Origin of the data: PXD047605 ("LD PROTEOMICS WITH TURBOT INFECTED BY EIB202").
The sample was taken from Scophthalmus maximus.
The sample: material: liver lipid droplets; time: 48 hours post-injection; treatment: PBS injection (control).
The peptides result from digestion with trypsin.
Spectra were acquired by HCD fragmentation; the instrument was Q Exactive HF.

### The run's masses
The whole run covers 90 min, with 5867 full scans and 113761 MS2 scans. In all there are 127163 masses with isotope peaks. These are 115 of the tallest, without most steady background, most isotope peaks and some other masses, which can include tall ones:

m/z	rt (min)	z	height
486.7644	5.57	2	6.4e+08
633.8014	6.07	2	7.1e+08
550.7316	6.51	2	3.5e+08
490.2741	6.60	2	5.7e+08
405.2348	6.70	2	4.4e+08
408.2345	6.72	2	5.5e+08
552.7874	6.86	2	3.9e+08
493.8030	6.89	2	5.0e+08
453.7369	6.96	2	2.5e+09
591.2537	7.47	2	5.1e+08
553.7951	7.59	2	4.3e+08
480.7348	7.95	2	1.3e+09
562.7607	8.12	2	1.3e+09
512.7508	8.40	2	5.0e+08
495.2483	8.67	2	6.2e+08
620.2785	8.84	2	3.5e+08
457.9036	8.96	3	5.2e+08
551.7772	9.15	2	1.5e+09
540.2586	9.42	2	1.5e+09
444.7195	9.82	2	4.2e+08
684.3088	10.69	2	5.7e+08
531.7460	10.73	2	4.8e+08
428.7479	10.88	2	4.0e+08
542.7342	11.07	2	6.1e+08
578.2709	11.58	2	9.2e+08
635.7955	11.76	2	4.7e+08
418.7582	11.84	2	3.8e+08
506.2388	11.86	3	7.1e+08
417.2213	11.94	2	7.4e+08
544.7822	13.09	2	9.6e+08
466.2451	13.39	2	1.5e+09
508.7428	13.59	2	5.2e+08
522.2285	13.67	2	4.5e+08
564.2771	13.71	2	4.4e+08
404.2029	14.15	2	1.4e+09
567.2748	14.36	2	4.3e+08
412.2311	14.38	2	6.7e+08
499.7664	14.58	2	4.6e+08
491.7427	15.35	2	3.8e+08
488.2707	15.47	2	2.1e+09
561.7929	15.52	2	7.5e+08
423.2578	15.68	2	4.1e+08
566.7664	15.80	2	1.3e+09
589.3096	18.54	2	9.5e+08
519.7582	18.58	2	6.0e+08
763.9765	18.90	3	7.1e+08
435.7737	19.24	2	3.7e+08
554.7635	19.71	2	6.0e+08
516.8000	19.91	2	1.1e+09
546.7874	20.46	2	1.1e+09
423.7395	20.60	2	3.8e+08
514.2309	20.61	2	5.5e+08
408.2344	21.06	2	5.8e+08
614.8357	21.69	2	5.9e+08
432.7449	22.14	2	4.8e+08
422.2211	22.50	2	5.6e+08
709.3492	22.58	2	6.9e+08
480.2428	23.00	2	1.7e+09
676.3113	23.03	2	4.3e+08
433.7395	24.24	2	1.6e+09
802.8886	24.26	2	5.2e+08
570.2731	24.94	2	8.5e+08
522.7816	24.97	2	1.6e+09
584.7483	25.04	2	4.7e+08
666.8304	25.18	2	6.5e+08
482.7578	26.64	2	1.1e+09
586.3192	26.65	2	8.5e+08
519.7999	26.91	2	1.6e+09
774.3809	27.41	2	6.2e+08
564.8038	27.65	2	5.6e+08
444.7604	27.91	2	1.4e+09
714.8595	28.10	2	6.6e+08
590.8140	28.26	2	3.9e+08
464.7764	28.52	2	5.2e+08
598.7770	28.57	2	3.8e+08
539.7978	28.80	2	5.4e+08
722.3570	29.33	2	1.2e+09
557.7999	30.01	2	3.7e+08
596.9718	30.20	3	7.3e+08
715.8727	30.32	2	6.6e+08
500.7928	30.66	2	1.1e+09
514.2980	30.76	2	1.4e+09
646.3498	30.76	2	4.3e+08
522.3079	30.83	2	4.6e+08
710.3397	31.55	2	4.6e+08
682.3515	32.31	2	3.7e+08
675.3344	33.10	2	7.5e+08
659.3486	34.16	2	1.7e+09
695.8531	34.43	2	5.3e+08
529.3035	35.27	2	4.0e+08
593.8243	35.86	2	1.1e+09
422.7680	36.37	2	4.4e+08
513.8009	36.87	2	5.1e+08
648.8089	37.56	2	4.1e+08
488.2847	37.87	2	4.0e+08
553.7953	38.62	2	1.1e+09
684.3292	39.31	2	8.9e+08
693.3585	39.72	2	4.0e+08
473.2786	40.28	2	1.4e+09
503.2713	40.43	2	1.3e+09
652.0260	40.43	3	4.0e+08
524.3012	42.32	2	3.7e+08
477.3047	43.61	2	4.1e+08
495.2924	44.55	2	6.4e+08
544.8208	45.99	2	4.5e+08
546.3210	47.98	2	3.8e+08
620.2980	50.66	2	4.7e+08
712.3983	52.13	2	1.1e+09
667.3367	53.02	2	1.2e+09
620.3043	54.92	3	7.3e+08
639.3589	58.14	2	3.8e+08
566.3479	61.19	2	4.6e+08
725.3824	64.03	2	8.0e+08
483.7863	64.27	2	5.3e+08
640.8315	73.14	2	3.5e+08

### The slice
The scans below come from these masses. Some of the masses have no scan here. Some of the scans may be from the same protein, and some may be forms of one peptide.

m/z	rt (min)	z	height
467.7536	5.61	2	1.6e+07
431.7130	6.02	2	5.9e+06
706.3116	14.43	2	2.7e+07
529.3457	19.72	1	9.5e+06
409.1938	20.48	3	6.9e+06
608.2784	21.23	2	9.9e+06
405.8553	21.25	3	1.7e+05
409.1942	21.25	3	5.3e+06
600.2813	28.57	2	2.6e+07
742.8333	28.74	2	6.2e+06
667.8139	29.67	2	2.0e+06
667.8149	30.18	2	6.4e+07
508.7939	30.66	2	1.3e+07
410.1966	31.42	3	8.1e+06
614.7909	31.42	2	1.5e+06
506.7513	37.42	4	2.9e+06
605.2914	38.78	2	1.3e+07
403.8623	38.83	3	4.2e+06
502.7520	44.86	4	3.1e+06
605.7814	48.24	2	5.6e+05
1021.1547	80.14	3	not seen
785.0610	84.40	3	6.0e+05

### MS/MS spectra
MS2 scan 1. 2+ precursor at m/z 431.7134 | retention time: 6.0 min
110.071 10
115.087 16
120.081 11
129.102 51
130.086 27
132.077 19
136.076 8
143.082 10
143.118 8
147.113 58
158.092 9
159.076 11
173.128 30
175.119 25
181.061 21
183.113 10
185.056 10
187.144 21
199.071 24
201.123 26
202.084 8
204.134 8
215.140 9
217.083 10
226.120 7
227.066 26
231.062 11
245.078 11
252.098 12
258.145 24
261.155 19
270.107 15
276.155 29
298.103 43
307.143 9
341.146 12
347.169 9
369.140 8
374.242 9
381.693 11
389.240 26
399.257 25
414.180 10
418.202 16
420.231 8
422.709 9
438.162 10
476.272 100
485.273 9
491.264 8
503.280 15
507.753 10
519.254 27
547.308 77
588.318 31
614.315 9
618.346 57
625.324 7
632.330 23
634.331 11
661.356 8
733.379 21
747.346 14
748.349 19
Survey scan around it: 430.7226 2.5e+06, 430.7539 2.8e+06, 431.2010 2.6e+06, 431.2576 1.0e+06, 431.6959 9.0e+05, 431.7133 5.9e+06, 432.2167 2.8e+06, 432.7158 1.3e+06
Proposed peptide: EDAASLEK - 0.99
Marked peaks:
147.113: y1
276.155: y2
389.240: y3
476.272: y4
547.308: y5
618.346: y6
733.379: y7
245.078: b2
129.102: y1-H2O
130.086: y1-NH3
258.145: y2-H2O
227.066: b2-H2O
298.103: b3-H2O
369.140: b4-H2O
217.083: a2
422.709: prec-H2O^2
115.087: int. AA-CO
143.082: int. AA
159.076: int. AS
173.128: int. SL-CO
183.113: int. SL-H2O
201.123: int. SL

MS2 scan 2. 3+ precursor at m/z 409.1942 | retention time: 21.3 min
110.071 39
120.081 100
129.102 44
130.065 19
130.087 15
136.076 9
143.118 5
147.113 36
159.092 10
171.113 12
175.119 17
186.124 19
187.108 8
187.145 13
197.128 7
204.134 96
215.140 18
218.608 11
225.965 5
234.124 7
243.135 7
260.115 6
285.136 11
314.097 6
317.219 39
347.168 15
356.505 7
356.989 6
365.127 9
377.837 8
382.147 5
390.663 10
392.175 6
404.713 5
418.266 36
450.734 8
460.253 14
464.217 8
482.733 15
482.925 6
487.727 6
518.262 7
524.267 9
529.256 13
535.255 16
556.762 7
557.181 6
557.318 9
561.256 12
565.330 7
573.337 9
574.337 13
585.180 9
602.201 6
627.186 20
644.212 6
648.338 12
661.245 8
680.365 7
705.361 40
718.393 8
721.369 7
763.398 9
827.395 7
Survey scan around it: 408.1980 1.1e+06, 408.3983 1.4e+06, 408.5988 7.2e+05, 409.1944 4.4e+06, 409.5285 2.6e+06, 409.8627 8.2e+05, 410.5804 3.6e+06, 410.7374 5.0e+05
Proposed peptide: NFHM(ox)DFTIGK - 0.99
Marked peaks:
147.113: y1
204.134: y2
317.219: y3
418.266: y4
565.330: y5
680.365: y6
827.395: y7
482.733: y8^2
661.245: b5
129.102: y1-H2O
130.087: y1-NH3
186.124: y2-H2O
187.108: y2-NH3
763.398: y7-CH4SO
450.734: y8-CH4SO^2
382.147: b3-NH3
644.212: b5-NH3
234.124: a2
187.145: int. TI-CO
197.128: int. TI-H2O
215.140: int. TI
285.136: int. FH
110.071: H immonium
120.081: F immonium
Further peaks fit a co-eluting peptide: LGLAAMDK [z=2] - b2 171.113, y4 464.217, y5 535.255, y6 648.338, y7 705.361

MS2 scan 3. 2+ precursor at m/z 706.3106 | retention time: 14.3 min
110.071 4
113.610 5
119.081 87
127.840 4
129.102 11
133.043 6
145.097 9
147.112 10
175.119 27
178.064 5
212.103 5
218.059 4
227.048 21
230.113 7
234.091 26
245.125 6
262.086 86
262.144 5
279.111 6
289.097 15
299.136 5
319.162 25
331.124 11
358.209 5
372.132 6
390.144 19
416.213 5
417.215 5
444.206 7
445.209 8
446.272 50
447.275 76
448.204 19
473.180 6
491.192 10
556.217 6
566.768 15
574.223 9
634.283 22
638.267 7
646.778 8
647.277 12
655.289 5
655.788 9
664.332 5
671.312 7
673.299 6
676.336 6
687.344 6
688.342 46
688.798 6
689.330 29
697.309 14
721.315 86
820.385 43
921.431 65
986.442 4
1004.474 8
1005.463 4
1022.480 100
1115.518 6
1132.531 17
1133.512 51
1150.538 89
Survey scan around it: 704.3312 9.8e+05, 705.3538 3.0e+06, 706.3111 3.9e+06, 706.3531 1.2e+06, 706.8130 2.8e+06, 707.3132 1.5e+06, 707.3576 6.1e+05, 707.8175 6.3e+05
Proposed peptide: TC(cam)QTTVSWEGDK - 0.99
Marked peaks:
147.112: y1
319.162: y3
448.204: y4
634.283: y5
721.315: y6
820.385: y7
921.431: y8
1022.480: y9
1150.538: y10
655.788: y11^2
262.086: b2
390.144: b3
491.192: b4
129.102: y1-H2O
1004.474: y9-H2O
1132.531: y10-H2O
1133.512: y10-NH3
566.768: y10-H2O^2
646.778: y11-H2O^2
647.277: y11-NH3^2
372.132: b3-H2O
473.180: b4-H2O
673.299: b6-H2O
234.091: a2
697.309: prec-H2O^2
212.103: int. QT-H2O
230.113: int. QT
289.097: int. C(cam)Q
133.043: C(cam) immonium

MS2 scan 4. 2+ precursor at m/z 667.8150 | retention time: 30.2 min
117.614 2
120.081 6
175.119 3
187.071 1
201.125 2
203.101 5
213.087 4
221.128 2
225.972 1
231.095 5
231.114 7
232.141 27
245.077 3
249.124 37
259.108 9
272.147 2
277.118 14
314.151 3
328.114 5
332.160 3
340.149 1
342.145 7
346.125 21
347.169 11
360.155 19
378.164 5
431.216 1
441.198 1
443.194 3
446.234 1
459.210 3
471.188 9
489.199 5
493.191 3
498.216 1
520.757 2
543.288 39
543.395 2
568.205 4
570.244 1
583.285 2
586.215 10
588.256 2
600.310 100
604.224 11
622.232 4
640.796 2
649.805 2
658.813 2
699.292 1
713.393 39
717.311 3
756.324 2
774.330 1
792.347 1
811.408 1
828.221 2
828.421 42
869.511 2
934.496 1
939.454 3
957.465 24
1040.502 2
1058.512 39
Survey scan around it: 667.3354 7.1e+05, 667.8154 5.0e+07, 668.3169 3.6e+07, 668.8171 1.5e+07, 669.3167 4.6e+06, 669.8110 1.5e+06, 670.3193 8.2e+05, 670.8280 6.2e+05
Proposed peptide: EFTEDLGPVDGR - 0.99
Marked peaks:
175.119: y1
232.141: y2
347.169: y3
446.234: y4
543.288: y5
600.310: y6
713.393: y7
828.421: y8
957.465: y9
1058.512: y10
277.118: b2
378.164: b3
622.232: b5
792.347: b7
583.285: y6-NH3
939.454: y9-H2O
1040.502: y10-H2O
520.757: y10-H2O^2
259.108: b2-H2O
360.155: b3-H2O
489.199: b4-H2O
604.224: b5-H2O
717.311: b6-H2O
774.330: b7-H2O
249.124: a2
658.813: prec-H2O^2
203.101: int. TE-CO
213.087: int. TE-H2O
231.095: int. TE
245.077: int. ED
328.114: int. TED-H2O
346.125: int. TED
459.210: int. TEDL
493.191: int. FTED
120.081: F immonium

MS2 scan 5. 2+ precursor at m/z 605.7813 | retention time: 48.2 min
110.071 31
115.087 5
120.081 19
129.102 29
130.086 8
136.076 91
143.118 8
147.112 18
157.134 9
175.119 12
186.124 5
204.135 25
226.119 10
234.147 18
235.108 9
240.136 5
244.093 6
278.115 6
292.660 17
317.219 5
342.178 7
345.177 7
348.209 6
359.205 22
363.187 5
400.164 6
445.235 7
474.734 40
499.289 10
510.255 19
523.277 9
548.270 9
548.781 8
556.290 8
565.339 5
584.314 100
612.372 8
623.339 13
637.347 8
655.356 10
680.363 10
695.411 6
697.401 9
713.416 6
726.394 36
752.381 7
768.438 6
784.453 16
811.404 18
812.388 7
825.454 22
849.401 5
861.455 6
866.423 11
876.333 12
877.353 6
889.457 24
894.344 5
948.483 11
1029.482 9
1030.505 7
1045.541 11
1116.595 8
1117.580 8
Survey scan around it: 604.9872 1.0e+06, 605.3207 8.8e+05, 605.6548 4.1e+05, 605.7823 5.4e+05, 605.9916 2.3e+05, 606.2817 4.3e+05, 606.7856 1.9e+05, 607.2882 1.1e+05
Against scan 2, this peptide measures about 15.01 Da lighter. Recurring here: scan 2's y1, y2, y3, y5 and y6.
Proposed peptide: N(deam)FHMDFTIGK - 0.99
Marked peaks:
147.112: y1
204.135: y2
317.219: y3
565.339: y5
680.363: y6
811.404: y7
474.734: y8^2
548.270: y9^2
400.164: b3
894.344: b7
129.102: y1-H2O
130.086: y1-NH3
186.124: y2-H2O
876.333: b7-H2O
235.108: a2
110.071: H immonium
120.081: F immonium

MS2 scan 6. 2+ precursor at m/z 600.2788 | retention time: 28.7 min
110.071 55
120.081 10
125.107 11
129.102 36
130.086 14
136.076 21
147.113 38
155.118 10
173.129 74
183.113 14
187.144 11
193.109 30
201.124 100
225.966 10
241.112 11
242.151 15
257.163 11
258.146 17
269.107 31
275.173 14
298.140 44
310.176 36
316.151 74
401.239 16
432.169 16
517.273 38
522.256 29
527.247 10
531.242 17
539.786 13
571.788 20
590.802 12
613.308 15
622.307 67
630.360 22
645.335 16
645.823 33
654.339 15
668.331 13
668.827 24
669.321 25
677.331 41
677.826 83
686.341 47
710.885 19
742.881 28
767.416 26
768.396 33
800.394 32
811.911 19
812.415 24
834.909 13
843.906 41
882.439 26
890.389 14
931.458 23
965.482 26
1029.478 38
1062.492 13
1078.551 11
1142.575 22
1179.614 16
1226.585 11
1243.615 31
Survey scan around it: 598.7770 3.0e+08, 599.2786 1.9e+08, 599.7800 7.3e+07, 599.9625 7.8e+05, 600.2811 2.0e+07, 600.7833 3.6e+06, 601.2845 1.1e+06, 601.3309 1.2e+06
Proposed peptide: HMYVFPDYK - 0.99
Marked peaks:
147.113: y1
310.176: y2
522.256: y4
669.321: y5
768.396: y6
931.458: y7
1062.492: y8
269.107: b2
432.169: b3
531.242: b4
890.389: b7
129.102: y1-H2O
130.086: y1-NH3
241.112: a2
110.071: H immonium
120.081: F immonium
136.076: Y immonium
Further peaks fit a co-eluting peptide: LSDIQTLM(ox)DHLNQQK [z=3] - b2 201.124, y2 275.173, b3 316.151, y4 517.273, y5 630.360, y6 767.416, y7 882.439, y8 1029.478, y10 1243.615

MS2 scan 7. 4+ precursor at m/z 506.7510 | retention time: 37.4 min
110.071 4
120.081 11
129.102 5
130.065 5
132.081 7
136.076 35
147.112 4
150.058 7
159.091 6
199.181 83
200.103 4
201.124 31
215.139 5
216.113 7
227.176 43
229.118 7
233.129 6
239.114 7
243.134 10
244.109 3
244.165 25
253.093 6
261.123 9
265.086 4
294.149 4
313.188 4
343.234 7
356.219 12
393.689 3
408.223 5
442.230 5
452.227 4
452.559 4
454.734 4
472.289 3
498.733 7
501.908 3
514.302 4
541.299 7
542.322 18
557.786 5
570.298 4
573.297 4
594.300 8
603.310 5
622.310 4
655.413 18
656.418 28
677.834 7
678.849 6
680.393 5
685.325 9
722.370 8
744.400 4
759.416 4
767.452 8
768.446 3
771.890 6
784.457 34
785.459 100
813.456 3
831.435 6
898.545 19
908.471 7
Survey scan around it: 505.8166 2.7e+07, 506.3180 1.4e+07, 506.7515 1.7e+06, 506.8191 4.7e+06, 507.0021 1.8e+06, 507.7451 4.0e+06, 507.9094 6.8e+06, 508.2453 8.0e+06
Proposed peptide: GWTHWLEGDKLHLEM(ox)R - 0.90
Marked peaks:
557.786: y9^2
622.310: y10^2
678.849: y11^2
771.890: y12^2
594.300: y14^3
244.109: b2
216.113: a2
110.071: H immonium
159.091: W immonium
Further peaks fit a co-eluting peptide: LLEIAQVPK [z=2] - y1 147.112, b2 227.176, y2 244.165, y3 343.234, b3 356.219, y6 655.413, y7 784.457

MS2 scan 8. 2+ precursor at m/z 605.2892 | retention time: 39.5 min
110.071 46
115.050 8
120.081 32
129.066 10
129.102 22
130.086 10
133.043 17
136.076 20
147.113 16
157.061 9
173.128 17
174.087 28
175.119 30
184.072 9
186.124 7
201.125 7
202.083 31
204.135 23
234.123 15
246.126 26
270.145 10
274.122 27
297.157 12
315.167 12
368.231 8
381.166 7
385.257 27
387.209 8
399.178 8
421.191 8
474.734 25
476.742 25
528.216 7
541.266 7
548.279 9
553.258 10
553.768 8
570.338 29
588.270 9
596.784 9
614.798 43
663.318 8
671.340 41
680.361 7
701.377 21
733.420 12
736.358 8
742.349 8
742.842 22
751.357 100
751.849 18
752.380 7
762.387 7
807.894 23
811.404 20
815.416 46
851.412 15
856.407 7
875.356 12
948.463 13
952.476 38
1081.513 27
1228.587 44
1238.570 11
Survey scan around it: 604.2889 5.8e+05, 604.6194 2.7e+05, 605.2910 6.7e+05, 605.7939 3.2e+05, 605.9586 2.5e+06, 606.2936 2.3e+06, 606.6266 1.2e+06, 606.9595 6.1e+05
Compared with scan 5, the neutral mass is about 0.98 Da lighter. The peaks in common include scan 5's y1, y2, y6, y7 and y8^2. Shifted by that mass: that scan's b3 to 399.178.
Proposed peptide: NFHMDFTIGK - 0.99
Marked peaks:
147.113: y1
204.135: y2
680.361: y6
811.404: y7
948.463: y8
474.734: y8^2
399.178: b3
129.102: y1-H2O
130.086: y1-NH3
186.124: y2-H2O
381.166: b3-H2O
875.356: b7-H2O
234.123: a2
110.071: H immonium
120.081: F immonium
Further peaks fit a co-eluting peptide: NSIC(cam)IFEHNMGQPLR [z=3] - y1 175.119, b2 202.083, b3 315.167, y3 385.257, y5 570.338, y6 701.377, y7 815.416, y8 952.476, y10 1228.587

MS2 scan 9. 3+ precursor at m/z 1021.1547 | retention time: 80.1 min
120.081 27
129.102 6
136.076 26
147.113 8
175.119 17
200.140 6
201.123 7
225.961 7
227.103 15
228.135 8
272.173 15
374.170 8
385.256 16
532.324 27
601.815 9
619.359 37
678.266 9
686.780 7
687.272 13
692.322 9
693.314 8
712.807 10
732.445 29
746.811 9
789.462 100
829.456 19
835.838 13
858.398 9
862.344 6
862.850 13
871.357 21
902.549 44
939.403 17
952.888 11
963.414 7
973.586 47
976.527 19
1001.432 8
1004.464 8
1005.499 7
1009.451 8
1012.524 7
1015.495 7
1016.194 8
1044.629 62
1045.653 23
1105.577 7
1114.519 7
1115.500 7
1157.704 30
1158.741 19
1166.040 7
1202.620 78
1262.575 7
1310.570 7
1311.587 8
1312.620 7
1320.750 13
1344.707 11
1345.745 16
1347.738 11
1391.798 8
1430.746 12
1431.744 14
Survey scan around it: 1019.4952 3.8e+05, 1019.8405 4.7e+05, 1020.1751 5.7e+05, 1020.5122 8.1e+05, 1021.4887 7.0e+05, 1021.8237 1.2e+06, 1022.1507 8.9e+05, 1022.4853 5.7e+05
Proposed peptide: YSGTFHM(ox)VNQENMDAYLAALGISFPLR - 0.98
Marked peaks:
175.119: y1
385.256: y3
532.324: y4
619.359: y5
732.445: y6
789.462: y7
902.549: y8
973.586: y9
1044.629: y10
1157.704: y11
1320.750: y12
1391.798: y13
939.403: b8
1310.570: b11
712.807: b12^2
835.838: b14^2
871.357: b15^2
952.888: b16^2
862.344: b15-H2O^2
862.850: b15-NH3^2
1015.495: prec-NH3^3
201.123: int. IS
120.081: F immonium
136.076: Y immonium

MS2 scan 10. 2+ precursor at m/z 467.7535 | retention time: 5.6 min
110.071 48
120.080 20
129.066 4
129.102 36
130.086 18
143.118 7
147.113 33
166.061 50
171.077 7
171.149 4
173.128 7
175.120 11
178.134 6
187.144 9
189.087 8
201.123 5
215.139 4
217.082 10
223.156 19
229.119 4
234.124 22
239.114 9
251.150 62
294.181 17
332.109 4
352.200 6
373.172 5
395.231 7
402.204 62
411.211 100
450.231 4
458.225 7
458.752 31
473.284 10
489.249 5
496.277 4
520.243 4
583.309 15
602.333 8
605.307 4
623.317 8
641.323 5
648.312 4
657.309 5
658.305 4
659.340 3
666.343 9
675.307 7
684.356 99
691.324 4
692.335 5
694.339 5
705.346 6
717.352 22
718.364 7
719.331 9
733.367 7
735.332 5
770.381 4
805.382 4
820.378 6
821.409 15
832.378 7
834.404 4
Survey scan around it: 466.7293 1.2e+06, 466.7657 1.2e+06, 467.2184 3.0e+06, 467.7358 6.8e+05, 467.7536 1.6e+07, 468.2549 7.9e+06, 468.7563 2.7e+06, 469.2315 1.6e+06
Proposed peptide: IHTSTTFK - 0.95
Marked peaks:
147.113: y1
294.181: y2
395.231: y3
496.277: y4
583.309: y5
684.356: y6
821.409: y7
411.211: y7^2
251.150: b2
352.200: b3
641.323: b6
129.102: y1-H2O
130.086: y1-NH3
666.343: y6-H2O
402.204: y7-H2O^2
623.317: b6-H2O
770.381: b7-H2O
223.156: a2
458.752: prec-H2O^2
171.077: int. TS-H2O
189.087: int. TS
239.114: int. HT
110.071: H immonium
120.080: F immonium
Further peaks fit a co-eluting peptide: TDDEAVQR [z=2] - y1 175.120, b2 217.082, b3 332.109, y4 473.284, y6 717.352, y7 832.378

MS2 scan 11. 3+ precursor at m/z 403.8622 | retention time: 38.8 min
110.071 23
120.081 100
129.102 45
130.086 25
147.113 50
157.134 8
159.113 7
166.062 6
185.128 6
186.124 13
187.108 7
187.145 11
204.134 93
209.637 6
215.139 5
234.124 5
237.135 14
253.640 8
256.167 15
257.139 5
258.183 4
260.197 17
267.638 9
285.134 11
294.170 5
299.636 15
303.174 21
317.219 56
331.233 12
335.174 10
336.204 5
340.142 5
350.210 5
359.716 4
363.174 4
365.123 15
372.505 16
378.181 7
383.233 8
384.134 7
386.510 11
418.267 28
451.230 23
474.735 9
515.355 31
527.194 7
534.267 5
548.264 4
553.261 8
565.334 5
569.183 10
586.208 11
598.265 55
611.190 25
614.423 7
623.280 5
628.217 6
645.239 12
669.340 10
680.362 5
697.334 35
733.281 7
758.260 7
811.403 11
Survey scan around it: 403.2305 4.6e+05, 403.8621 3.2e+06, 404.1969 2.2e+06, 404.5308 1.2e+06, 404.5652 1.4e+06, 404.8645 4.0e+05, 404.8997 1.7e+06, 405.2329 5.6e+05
The same neutral mass as scan 8, at another charge. Shared peaks include scan 8's y1, y2, y6, y7 and y8^2.
Proposed peptide: NFHMDFTIGK - 0.99
Marked peaks:
147.113: y1
204.134: y2
317.219: y3
159.113: y3^2
418.267: y4
209.637: y4^2
565.334: y5
680.362: y6
811.403: y7
474.735: y8^2
548.264: y9^2
645.239: b5
129.102: y1-H2O
130.086: y1-NH3
186.124: y2-H2O
187.108: y2-NH3
628.217: b5-NH3
234.124: a2
187.145: int. TI-CO
215.139: int. TI
257.139: int. FH-CO
285.134: int. FH
384.134: int. HMD
110.071: H immonium
120.081: F immonium

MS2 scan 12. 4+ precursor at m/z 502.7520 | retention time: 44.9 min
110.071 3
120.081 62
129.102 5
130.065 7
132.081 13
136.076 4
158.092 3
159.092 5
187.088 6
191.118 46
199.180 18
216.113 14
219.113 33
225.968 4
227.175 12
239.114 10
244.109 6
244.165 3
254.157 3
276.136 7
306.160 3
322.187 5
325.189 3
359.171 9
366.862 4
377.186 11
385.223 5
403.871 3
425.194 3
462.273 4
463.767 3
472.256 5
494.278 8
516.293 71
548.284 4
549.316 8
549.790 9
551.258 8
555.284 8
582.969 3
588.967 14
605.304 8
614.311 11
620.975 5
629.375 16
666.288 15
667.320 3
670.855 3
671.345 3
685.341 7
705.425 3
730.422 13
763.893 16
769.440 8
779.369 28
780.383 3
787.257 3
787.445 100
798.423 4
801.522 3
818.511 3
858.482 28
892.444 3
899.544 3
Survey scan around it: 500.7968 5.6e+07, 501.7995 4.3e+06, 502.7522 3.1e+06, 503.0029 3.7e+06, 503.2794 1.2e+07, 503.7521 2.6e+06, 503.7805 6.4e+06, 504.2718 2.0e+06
Against scan 7, this peptide measures about 16.00 Da lighter. Shared peaks include that scan's b2. Moved by the same mass, divided by the ion's charge: that scan's y9^2 to 549.790, y10^2 to 614.311, y11^2 to 670.855, y12^2 to 763.893, y14^3 to 588.967.
Proposed peptide: GWTHWLEGDKLHLEMR - 0.99
Marked peaks:
306.160: y2
548.284: y4
685.341: y5
798.423: y6
463.767: y7^2
549.790: y9^2
366.862: y9^3
614.311: y10^2
670.855: y11^2
763.893: y12^2
555.284: y13^3
588.967: y14^3
244.109: b2
158.092: y1-NH3
605.304: y10-H2O^2
216.113: a2
110.071: H immonium
159.092: W immonium

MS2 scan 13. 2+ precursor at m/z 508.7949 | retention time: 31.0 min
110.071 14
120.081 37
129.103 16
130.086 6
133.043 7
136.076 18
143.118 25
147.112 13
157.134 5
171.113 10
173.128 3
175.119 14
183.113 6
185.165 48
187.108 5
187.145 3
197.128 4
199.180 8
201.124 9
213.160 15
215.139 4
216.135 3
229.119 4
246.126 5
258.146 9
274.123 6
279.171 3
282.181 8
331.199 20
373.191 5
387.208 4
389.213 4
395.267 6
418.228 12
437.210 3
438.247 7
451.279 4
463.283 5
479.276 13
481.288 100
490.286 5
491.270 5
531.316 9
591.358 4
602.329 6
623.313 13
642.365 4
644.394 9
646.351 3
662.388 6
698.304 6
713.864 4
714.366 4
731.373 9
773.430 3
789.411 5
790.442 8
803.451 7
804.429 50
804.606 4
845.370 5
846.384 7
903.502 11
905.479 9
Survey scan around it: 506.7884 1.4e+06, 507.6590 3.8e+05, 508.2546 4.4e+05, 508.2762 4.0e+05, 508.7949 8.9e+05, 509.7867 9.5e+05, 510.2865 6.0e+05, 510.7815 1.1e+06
Proposed peptide: IVC(cam)LLSPSK - 0.99
Marked peaks:
147.112: y1
331.199: y3
418.228: y4
531.316: y5
644.394: y6
804.429: y7
903.502: y8
213.160: b2
373.191: b3
129.103: y1-H2O
130.086: y1-NH3
216.135: y2-H2O
185.165: a2
387.208: int. C(cam)LL
133.043: C(cam) immonium

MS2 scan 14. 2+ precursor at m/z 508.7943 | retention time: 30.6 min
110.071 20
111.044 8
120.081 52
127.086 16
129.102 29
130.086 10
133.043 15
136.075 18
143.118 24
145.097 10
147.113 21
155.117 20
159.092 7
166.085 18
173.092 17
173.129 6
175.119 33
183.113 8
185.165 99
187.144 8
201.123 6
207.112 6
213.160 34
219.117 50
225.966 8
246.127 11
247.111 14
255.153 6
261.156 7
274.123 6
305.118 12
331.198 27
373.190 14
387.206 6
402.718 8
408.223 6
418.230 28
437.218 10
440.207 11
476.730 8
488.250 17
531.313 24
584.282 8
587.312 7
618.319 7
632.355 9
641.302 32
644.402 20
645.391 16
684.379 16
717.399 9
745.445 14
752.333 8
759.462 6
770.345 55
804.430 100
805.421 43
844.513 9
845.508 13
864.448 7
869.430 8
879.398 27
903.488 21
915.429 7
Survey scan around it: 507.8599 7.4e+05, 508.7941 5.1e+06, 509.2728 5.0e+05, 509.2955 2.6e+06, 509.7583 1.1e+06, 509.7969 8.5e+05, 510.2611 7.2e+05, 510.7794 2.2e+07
Same precursor as scan 13 and at about the same time. Recurring here: scan 13's b2, b3, y1, y3, y4, y5, y6 and y7.
Proposed peptide: IVC(cam)LLSPSK - 0.99
Marked peaks:
147.113: y1
331.198: y3
418.230: y4
531.313: y5
644.402: y6
804.430: y7
402.718: y7^2
213.160: b2
373.190: b3
129.102: y1-H2O
130.086: y1-NH3
185.165: a2
387.206: int. C(cam)LL
133.043: C(cam) immonium
Further peaks fit a co-eluting peptide: M(ox)VEGFFDR [z=2] - y1 175.119, b2 247.111, y3 437.218, y4 584.282, y5 641.302, y6 770.345

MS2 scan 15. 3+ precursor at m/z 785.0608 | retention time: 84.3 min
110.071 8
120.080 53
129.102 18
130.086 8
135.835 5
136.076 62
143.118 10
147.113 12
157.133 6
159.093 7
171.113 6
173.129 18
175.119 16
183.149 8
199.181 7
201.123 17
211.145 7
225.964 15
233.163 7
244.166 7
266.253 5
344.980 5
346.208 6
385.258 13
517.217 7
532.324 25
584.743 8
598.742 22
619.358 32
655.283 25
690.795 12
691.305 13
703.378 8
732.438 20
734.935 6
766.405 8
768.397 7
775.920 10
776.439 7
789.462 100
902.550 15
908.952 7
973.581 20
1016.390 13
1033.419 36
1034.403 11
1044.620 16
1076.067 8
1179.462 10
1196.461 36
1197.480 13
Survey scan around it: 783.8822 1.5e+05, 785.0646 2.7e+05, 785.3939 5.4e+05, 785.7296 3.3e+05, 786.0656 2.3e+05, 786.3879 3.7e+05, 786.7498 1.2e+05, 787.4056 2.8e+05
Against scan 9, this peptide measures about 708.28 Da lighter. Recurring here: scan 9's y3, y4, y5, y6, y7, y8, y9 and y10.
Proposed peptide: MVNQENMDAYLAALGISFPLR - 0.99
Marked peaks:
175.119: y1
385.258: y3
532.324: y4
619.358: y5
732.438: y6
789.462: y7
902.550: y8
973.581: y9
1044.620: y10
1033.419: b9
1196.461: b10
1016.390: b9-NH3
143.118: int. LG-CO
171.113: int. LG
173.129: int. IS-CO
183.149: int. PL-CO
201.123: int. IS
211.145: int. PL
120.080: F immonium
136.076: Y immonium

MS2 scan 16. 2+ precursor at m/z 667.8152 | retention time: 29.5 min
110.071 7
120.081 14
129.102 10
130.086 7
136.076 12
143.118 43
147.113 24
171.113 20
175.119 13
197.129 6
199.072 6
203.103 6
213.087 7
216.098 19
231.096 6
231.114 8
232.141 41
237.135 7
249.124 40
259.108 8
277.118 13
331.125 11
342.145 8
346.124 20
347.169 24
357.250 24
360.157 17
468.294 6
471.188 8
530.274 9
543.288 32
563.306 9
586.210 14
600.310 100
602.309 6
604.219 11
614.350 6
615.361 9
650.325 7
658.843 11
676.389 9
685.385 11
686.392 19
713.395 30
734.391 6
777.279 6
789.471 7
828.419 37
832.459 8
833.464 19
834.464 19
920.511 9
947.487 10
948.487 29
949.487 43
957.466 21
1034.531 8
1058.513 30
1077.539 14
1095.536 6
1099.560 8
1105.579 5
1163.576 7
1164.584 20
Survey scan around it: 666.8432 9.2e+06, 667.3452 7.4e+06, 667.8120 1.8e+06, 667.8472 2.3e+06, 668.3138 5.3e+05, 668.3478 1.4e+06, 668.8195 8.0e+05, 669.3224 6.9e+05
The same precursor as scan 4. Recurring here: that scan's y2, y3, y5, y6, y7, y8, y9 and y10.
Proposed peptide: EFTEDLGPVDGR - 0.99
Marked peaks:
175.119: y1
232.141: y2
347.169: y3
543.288: y5
600.310: y6
713.395: y7
828.419: y8
957.466: y9
1058.513: y10
277.118: b2
259.108: b2-H2O
360.157: b3-H2O
604.219: b5-H2O
249.124: a2
197.129: int. PV
203.103: int. TE-CO
213.087: int. TE-H2O
231.096: int. TE
346.124: int. TED
120.081: F immonium
Further peaks fit a co-eluting peptide: GLSQDFAEQPIK [z=2] - y1 147.113, b2 171.113, y3 357.250, y5 614.350, y6 685.385, y7 832.459, y8 947.487

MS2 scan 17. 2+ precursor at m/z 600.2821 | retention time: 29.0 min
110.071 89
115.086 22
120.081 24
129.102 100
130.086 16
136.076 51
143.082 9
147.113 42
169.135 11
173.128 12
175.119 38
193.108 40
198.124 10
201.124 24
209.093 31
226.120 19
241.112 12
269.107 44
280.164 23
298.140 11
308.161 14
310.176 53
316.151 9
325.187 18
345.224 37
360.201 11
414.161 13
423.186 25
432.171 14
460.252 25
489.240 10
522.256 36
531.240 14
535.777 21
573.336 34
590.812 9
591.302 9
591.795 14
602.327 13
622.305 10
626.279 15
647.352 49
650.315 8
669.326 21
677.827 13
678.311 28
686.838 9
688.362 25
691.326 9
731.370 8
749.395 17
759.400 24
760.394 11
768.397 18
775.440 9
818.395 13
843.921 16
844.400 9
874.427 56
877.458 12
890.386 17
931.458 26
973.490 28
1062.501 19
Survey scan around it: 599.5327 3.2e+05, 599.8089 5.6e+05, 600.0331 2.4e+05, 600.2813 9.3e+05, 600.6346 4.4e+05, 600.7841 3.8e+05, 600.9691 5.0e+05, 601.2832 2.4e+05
The same precursor as scan 6 and at about the same time. Shared peaks include scan 6's b7, y1, y2, y4, y5, y6, y7 and y8.
Proposed peptide: HMYVFPDYK - 0.99
Marked peaks:
147.113: y1
310.176: y2
522.256: y4
669.326: y5
768.397: y6
931.458: y7
1062.501: y8
269.107: b2
432.171: b3
531.240: b4
678.311: b5
890.386: b7
129.102: y1-H2O
130.086: y1-NH3
414.161: b3-H2O
241.112: a2
650.315: a5
110.071: H immonium
120.081: F immonium
136.076: Y immonium

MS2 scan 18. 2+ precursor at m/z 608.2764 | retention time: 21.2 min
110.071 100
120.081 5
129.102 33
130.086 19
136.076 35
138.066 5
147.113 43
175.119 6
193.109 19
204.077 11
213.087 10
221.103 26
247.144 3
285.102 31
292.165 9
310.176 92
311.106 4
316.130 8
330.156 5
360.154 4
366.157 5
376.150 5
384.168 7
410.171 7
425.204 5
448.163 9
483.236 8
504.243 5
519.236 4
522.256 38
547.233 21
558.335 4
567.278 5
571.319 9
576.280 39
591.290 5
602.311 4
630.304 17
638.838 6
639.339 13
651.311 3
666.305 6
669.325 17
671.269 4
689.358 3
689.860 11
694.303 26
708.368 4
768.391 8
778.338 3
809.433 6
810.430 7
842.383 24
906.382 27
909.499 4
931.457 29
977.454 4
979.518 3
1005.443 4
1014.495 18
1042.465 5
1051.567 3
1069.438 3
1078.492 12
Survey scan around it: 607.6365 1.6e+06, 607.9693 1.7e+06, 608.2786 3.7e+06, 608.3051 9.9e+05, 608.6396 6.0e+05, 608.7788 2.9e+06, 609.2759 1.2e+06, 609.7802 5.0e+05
Against scan 17, the neutral mass is about 15.99 Da heavier. Shared peaks include scan 17's y1, y2, y4, y5, y6 and y7. Moved by the same mass: scan 17's b2 to 285.102, b3 to 448.163, b4 to 547.233, b5 to 694.303, b7 to 906.382.
Proposed peptide: HM(ox)YVFPDYK - 0.99
Marked peaks:
147.113: y1
310.176: y2
425.204: y3
522.256: y4
669.325: y5
768.391: y6
931.457: y7
1078.492: y8
285.102: b2
448.163: b3
547.233: b4
694.303: b5
906.382: b7
1069.438: b8
129.102: y1-H2O
130.086: y1-NH3
292.165: y2-H2O
504.243: y4-H2O
651.311: y5-H2O
1014.495: y8-CH4SO
221.103: b2-CH4SO
384.168: b3-CH4SO
483.236: b4-CH4SO
630.304: b5-CH4SO
842.383: b7-CH4SO
1005.443: b8-CH4SO
519.236: a4
666.305: a5
576.280: prec-CH4SO^2
213.087: int. PD
247.144: int. VF
311.106: int. M(ox)Y
360.154: int. FPD
376.150: int. PDY
410.171: int. M(ox)YV
110.071: H immonium
120.081: F immonium
136.076: Y immonium

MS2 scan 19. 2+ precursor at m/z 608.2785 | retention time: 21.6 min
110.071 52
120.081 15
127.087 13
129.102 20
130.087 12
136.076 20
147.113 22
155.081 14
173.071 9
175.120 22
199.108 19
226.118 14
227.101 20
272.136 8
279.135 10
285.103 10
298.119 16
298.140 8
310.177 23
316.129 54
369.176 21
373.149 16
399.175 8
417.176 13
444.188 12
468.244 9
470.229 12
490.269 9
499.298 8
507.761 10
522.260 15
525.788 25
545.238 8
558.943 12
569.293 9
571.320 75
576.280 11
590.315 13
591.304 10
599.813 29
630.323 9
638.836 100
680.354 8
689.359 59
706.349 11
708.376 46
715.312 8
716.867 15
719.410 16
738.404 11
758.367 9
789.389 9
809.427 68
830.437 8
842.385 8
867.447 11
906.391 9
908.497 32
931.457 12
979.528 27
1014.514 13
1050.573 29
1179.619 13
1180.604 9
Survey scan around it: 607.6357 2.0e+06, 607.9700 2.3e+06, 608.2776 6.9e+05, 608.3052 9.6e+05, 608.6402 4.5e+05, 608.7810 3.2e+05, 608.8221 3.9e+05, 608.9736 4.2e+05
Same precursor as scan 18 and at about the same time. Shared peaks include scan 18's b2, b7, y1, y2, y4 and y7.
Proposed peptide: HM(ox)YVFPDYK - 0.99
Marked peaks:
147.113: y1
310.177: y2
522.260: y4
931.457: y7
285.103: b2
906.391: b7
129.102: y1-H2O
130.087: y1-NH3
842.385: b7-CH4SO
576.280: prec-CH4SO^2
110.071: H immonium
120.081: F immonium
136.076: Y immonium

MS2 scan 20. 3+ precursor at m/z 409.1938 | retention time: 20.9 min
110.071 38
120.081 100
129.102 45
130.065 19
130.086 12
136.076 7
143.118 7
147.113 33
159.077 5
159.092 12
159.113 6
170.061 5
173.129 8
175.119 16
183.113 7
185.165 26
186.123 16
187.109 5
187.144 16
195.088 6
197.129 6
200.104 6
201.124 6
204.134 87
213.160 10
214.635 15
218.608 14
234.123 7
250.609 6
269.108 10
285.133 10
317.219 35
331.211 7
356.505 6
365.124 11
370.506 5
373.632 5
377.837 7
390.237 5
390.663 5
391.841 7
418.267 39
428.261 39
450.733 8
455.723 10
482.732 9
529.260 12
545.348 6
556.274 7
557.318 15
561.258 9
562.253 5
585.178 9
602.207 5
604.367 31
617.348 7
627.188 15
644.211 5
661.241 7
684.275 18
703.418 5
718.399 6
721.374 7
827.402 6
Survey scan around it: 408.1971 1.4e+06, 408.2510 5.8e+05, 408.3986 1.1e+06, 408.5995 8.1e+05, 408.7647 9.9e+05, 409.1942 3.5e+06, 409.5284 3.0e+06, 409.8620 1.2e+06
Same precursor as scan 2 and at about the same time. The peaks in common include scan 2's b5, y1, y2, y3, y4, y7 and y8^2.
Proposed peptide: NFHM(ox)DFTIGK - 0.99
Marked peaks:
147.113: y1
204.134: y2
317.219: y3
159.113: y3^2
418.267: y4
827.402: y7
482.732: y8^2
661.241: b5
129.102: y1-H2O
130.086: y1-NH3
186.123: y2-H2O
187.109: y2-NH3
201.124: y4-NH3^2
450.733: y8-CH4SO^2
644.211: b5-NH3
234.123: a2
285.133: int. FH
110.071: H immonium
120.081: F immonium

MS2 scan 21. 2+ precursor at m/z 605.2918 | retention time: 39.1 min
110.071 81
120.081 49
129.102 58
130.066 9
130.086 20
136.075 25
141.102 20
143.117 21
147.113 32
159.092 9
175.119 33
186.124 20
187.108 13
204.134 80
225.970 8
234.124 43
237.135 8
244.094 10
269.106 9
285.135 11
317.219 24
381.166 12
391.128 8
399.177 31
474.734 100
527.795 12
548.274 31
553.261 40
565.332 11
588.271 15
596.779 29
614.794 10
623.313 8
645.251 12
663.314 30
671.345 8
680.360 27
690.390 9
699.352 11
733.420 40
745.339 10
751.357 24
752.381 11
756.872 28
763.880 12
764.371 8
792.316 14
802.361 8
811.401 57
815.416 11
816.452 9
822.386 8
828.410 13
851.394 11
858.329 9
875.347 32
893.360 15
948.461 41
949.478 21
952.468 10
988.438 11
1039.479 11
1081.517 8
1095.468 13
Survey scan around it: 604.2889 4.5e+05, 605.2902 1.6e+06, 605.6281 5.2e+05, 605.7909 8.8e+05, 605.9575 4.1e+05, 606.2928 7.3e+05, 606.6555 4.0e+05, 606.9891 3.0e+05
The same neutral mass as scan 11, at another charge and at about the same time. Shared peaks include scan 11's y1, y2, y3, y5, y6, y7, y8^2 and y9^2.
Proposed peptide: NFHMDFTIGK - 0.99
Marked peaks:
147.113: y1
204.134: y2
317.219: y3
565.332: y5
680.360: y6
811.401: y7
948.461: y8
474.734: y8^2
548.274: y9^2
399.177: b3
645.251: b5
792.316: b6
893.360: b7
129.102: y1-H2O
130.086: y1-NH3
186.124: y2-H2O
187.108: y2-NH3
381.166: b3-H2O
875.347: b7-H2O
988.438: b8-H2O
234.124: a2
596.779: prec-NH3^2
269.106: int. HM
285.135: int. FH
110.071: H immonium
120.081: F immonium

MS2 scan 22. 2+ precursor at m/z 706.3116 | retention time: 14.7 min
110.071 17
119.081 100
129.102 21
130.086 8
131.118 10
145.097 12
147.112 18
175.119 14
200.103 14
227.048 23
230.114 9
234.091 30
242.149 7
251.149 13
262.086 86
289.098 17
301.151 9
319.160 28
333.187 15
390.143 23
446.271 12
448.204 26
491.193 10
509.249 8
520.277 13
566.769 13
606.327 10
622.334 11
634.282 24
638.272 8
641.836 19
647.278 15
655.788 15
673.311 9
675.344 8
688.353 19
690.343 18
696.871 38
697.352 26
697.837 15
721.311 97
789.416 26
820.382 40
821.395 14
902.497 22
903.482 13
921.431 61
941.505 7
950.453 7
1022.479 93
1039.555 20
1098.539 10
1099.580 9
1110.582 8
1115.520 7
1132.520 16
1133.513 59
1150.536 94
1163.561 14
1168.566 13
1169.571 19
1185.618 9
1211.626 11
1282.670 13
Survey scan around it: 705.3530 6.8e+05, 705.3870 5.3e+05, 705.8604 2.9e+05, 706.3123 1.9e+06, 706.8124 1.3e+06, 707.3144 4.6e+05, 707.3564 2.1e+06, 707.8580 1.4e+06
Same precursor as scan 3 and at about the same time. Shared peaks include scan 3's y4, y5, y6, y7, y8, y9, y10 and y11^2.
Proposed peptide: TC(cam)QTTVSWEGDK - 0.99
Marked peaks:
147.112: y1
319.160: y3
448.204: y4
634.282: y5
721.311: y6
820.382: y7
921.431: y8
1022.479: y9
1150.536: y10
655.788: y11^2
262.086: b2
390.143: b3
491.193: b4
129.102: y1-H2O
130.086: y1-NH3
301.151: y3-H2O
1132.520: y10-H2O
1133.513: y10-NH3
566.769: y10-H2O^2
647.278: y11-NH3^2
234.091: a2
230.114: int. QT
289.098: int. C(cam)Q

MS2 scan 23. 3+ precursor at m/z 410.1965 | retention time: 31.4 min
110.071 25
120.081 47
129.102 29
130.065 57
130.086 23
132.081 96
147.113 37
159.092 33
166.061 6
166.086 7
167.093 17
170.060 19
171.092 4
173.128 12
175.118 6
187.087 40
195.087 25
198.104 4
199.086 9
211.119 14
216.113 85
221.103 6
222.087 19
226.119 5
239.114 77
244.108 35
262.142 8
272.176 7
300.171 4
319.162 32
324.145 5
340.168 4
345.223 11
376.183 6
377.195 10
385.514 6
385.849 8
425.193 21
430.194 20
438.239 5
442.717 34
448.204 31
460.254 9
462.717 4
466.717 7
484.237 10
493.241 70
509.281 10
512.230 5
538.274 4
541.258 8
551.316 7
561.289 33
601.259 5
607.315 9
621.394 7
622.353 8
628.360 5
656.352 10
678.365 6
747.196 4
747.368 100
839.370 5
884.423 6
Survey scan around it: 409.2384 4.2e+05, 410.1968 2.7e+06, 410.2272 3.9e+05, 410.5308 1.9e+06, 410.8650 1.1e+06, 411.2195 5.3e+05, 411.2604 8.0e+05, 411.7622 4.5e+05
Proposed peptide: GWTHWLEGDK - 0.99
Marked peaks:
147.113: y1
262.142: y2
319.162: y3
448.204: y4
561.289: y5
747.368: y6
884.423: y7
442.717: y7^2
493.241: y8^2
244.108: b2
129.102: y1-H2O
130.086: y1-NH3
430.194: y4-H2O
484.237: y8-H2O^2
216.113: a2
211.119: int. TH-CO
221.103: int. TH-H2O
239.114: int. TH
272.176: int. WL-CO
300.171: int. WL
324.145: int. HW
425.193: int. WTH
538.274: int. THWL
110.071: H immonium
159.092: W immonium

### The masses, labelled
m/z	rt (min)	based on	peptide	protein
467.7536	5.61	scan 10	IHTSTTFK	rbp5
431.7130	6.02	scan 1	EDAASLEK	Putative endoplasmic reticulum resident protein 44 (A0A2U9AY80)
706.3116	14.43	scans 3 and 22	TC(cam)QTTVSWEGDK	rbp5
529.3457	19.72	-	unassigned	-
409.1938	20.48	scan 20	NFHM(ox)DFTIGK	rbp5
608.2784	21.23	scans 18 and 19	HM(ox)YVFPDYK	Putative endoplasmic reticulum resident protein 44 (A0A2U9AY80)
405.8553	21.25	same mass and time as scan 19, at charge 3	HM(ox)YVFPDYK	Putative endoplasmic reticulum resident protein 44 (A0A2U9AY80)
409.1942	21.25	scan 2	NFHM(ox)DFTIGK	rbp5
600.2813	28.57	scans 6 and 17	HMYVFPDYK	Putative endoplasmic reticulum resident protein 44 (A0A2U9AY80)
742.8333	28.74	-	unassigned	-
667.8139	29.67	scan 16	EFTEDLGPVDGR	rbp5
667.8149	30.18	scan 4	EFTEDLGPVDGR	rbp5
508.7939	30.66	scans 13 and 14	IVC(cam)LLSPSK	rbp5
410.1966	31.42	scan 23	GWTHWLEGDK	rbp5
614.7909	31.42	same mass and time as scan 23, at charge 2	GWTHWLEGDK	rbp5
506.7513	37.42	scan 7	GWTHWLEGDKLHLEM(ox)R	rbp5
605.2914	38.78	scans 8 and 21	NFHMDFTIGK	rbp5
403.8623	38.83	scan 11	NFHMDFTIGK	rbp5
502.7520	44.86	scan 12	GWTHWLEGDKLHLEMR	rbp5
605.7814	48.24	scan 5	N(deam)FHMDFTIGK	rbp5
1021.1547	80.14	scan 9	YSGTFHM(ox)VNQENMDAYLAALGISFPLR	rbp5
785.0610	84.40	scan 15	MVNQENMDAYLAALGISFPLR	rbp5

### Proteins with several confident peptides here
- Scans 1, 6, 17, 18 and 19: 2 peptides of Putative endoplasmic reticulum resident protein 44 (SMAX5B_012082, A0A2U9AY80). These scans cover residues 272-279 and 329-337 of its 410 residues.
- Scans 2, 3, 4, 5, 7, 8, 9, 10, 11, 12, 13, 14, 15, 16, 20, 21, 22 and 23: 9 peptides of Cellular retinoic acid-binding protein 1 (rbp5, A0A2U9AXT7). These scans cover residues 6-32, 34-42, 55-96 and 109-124 of its 138 residues.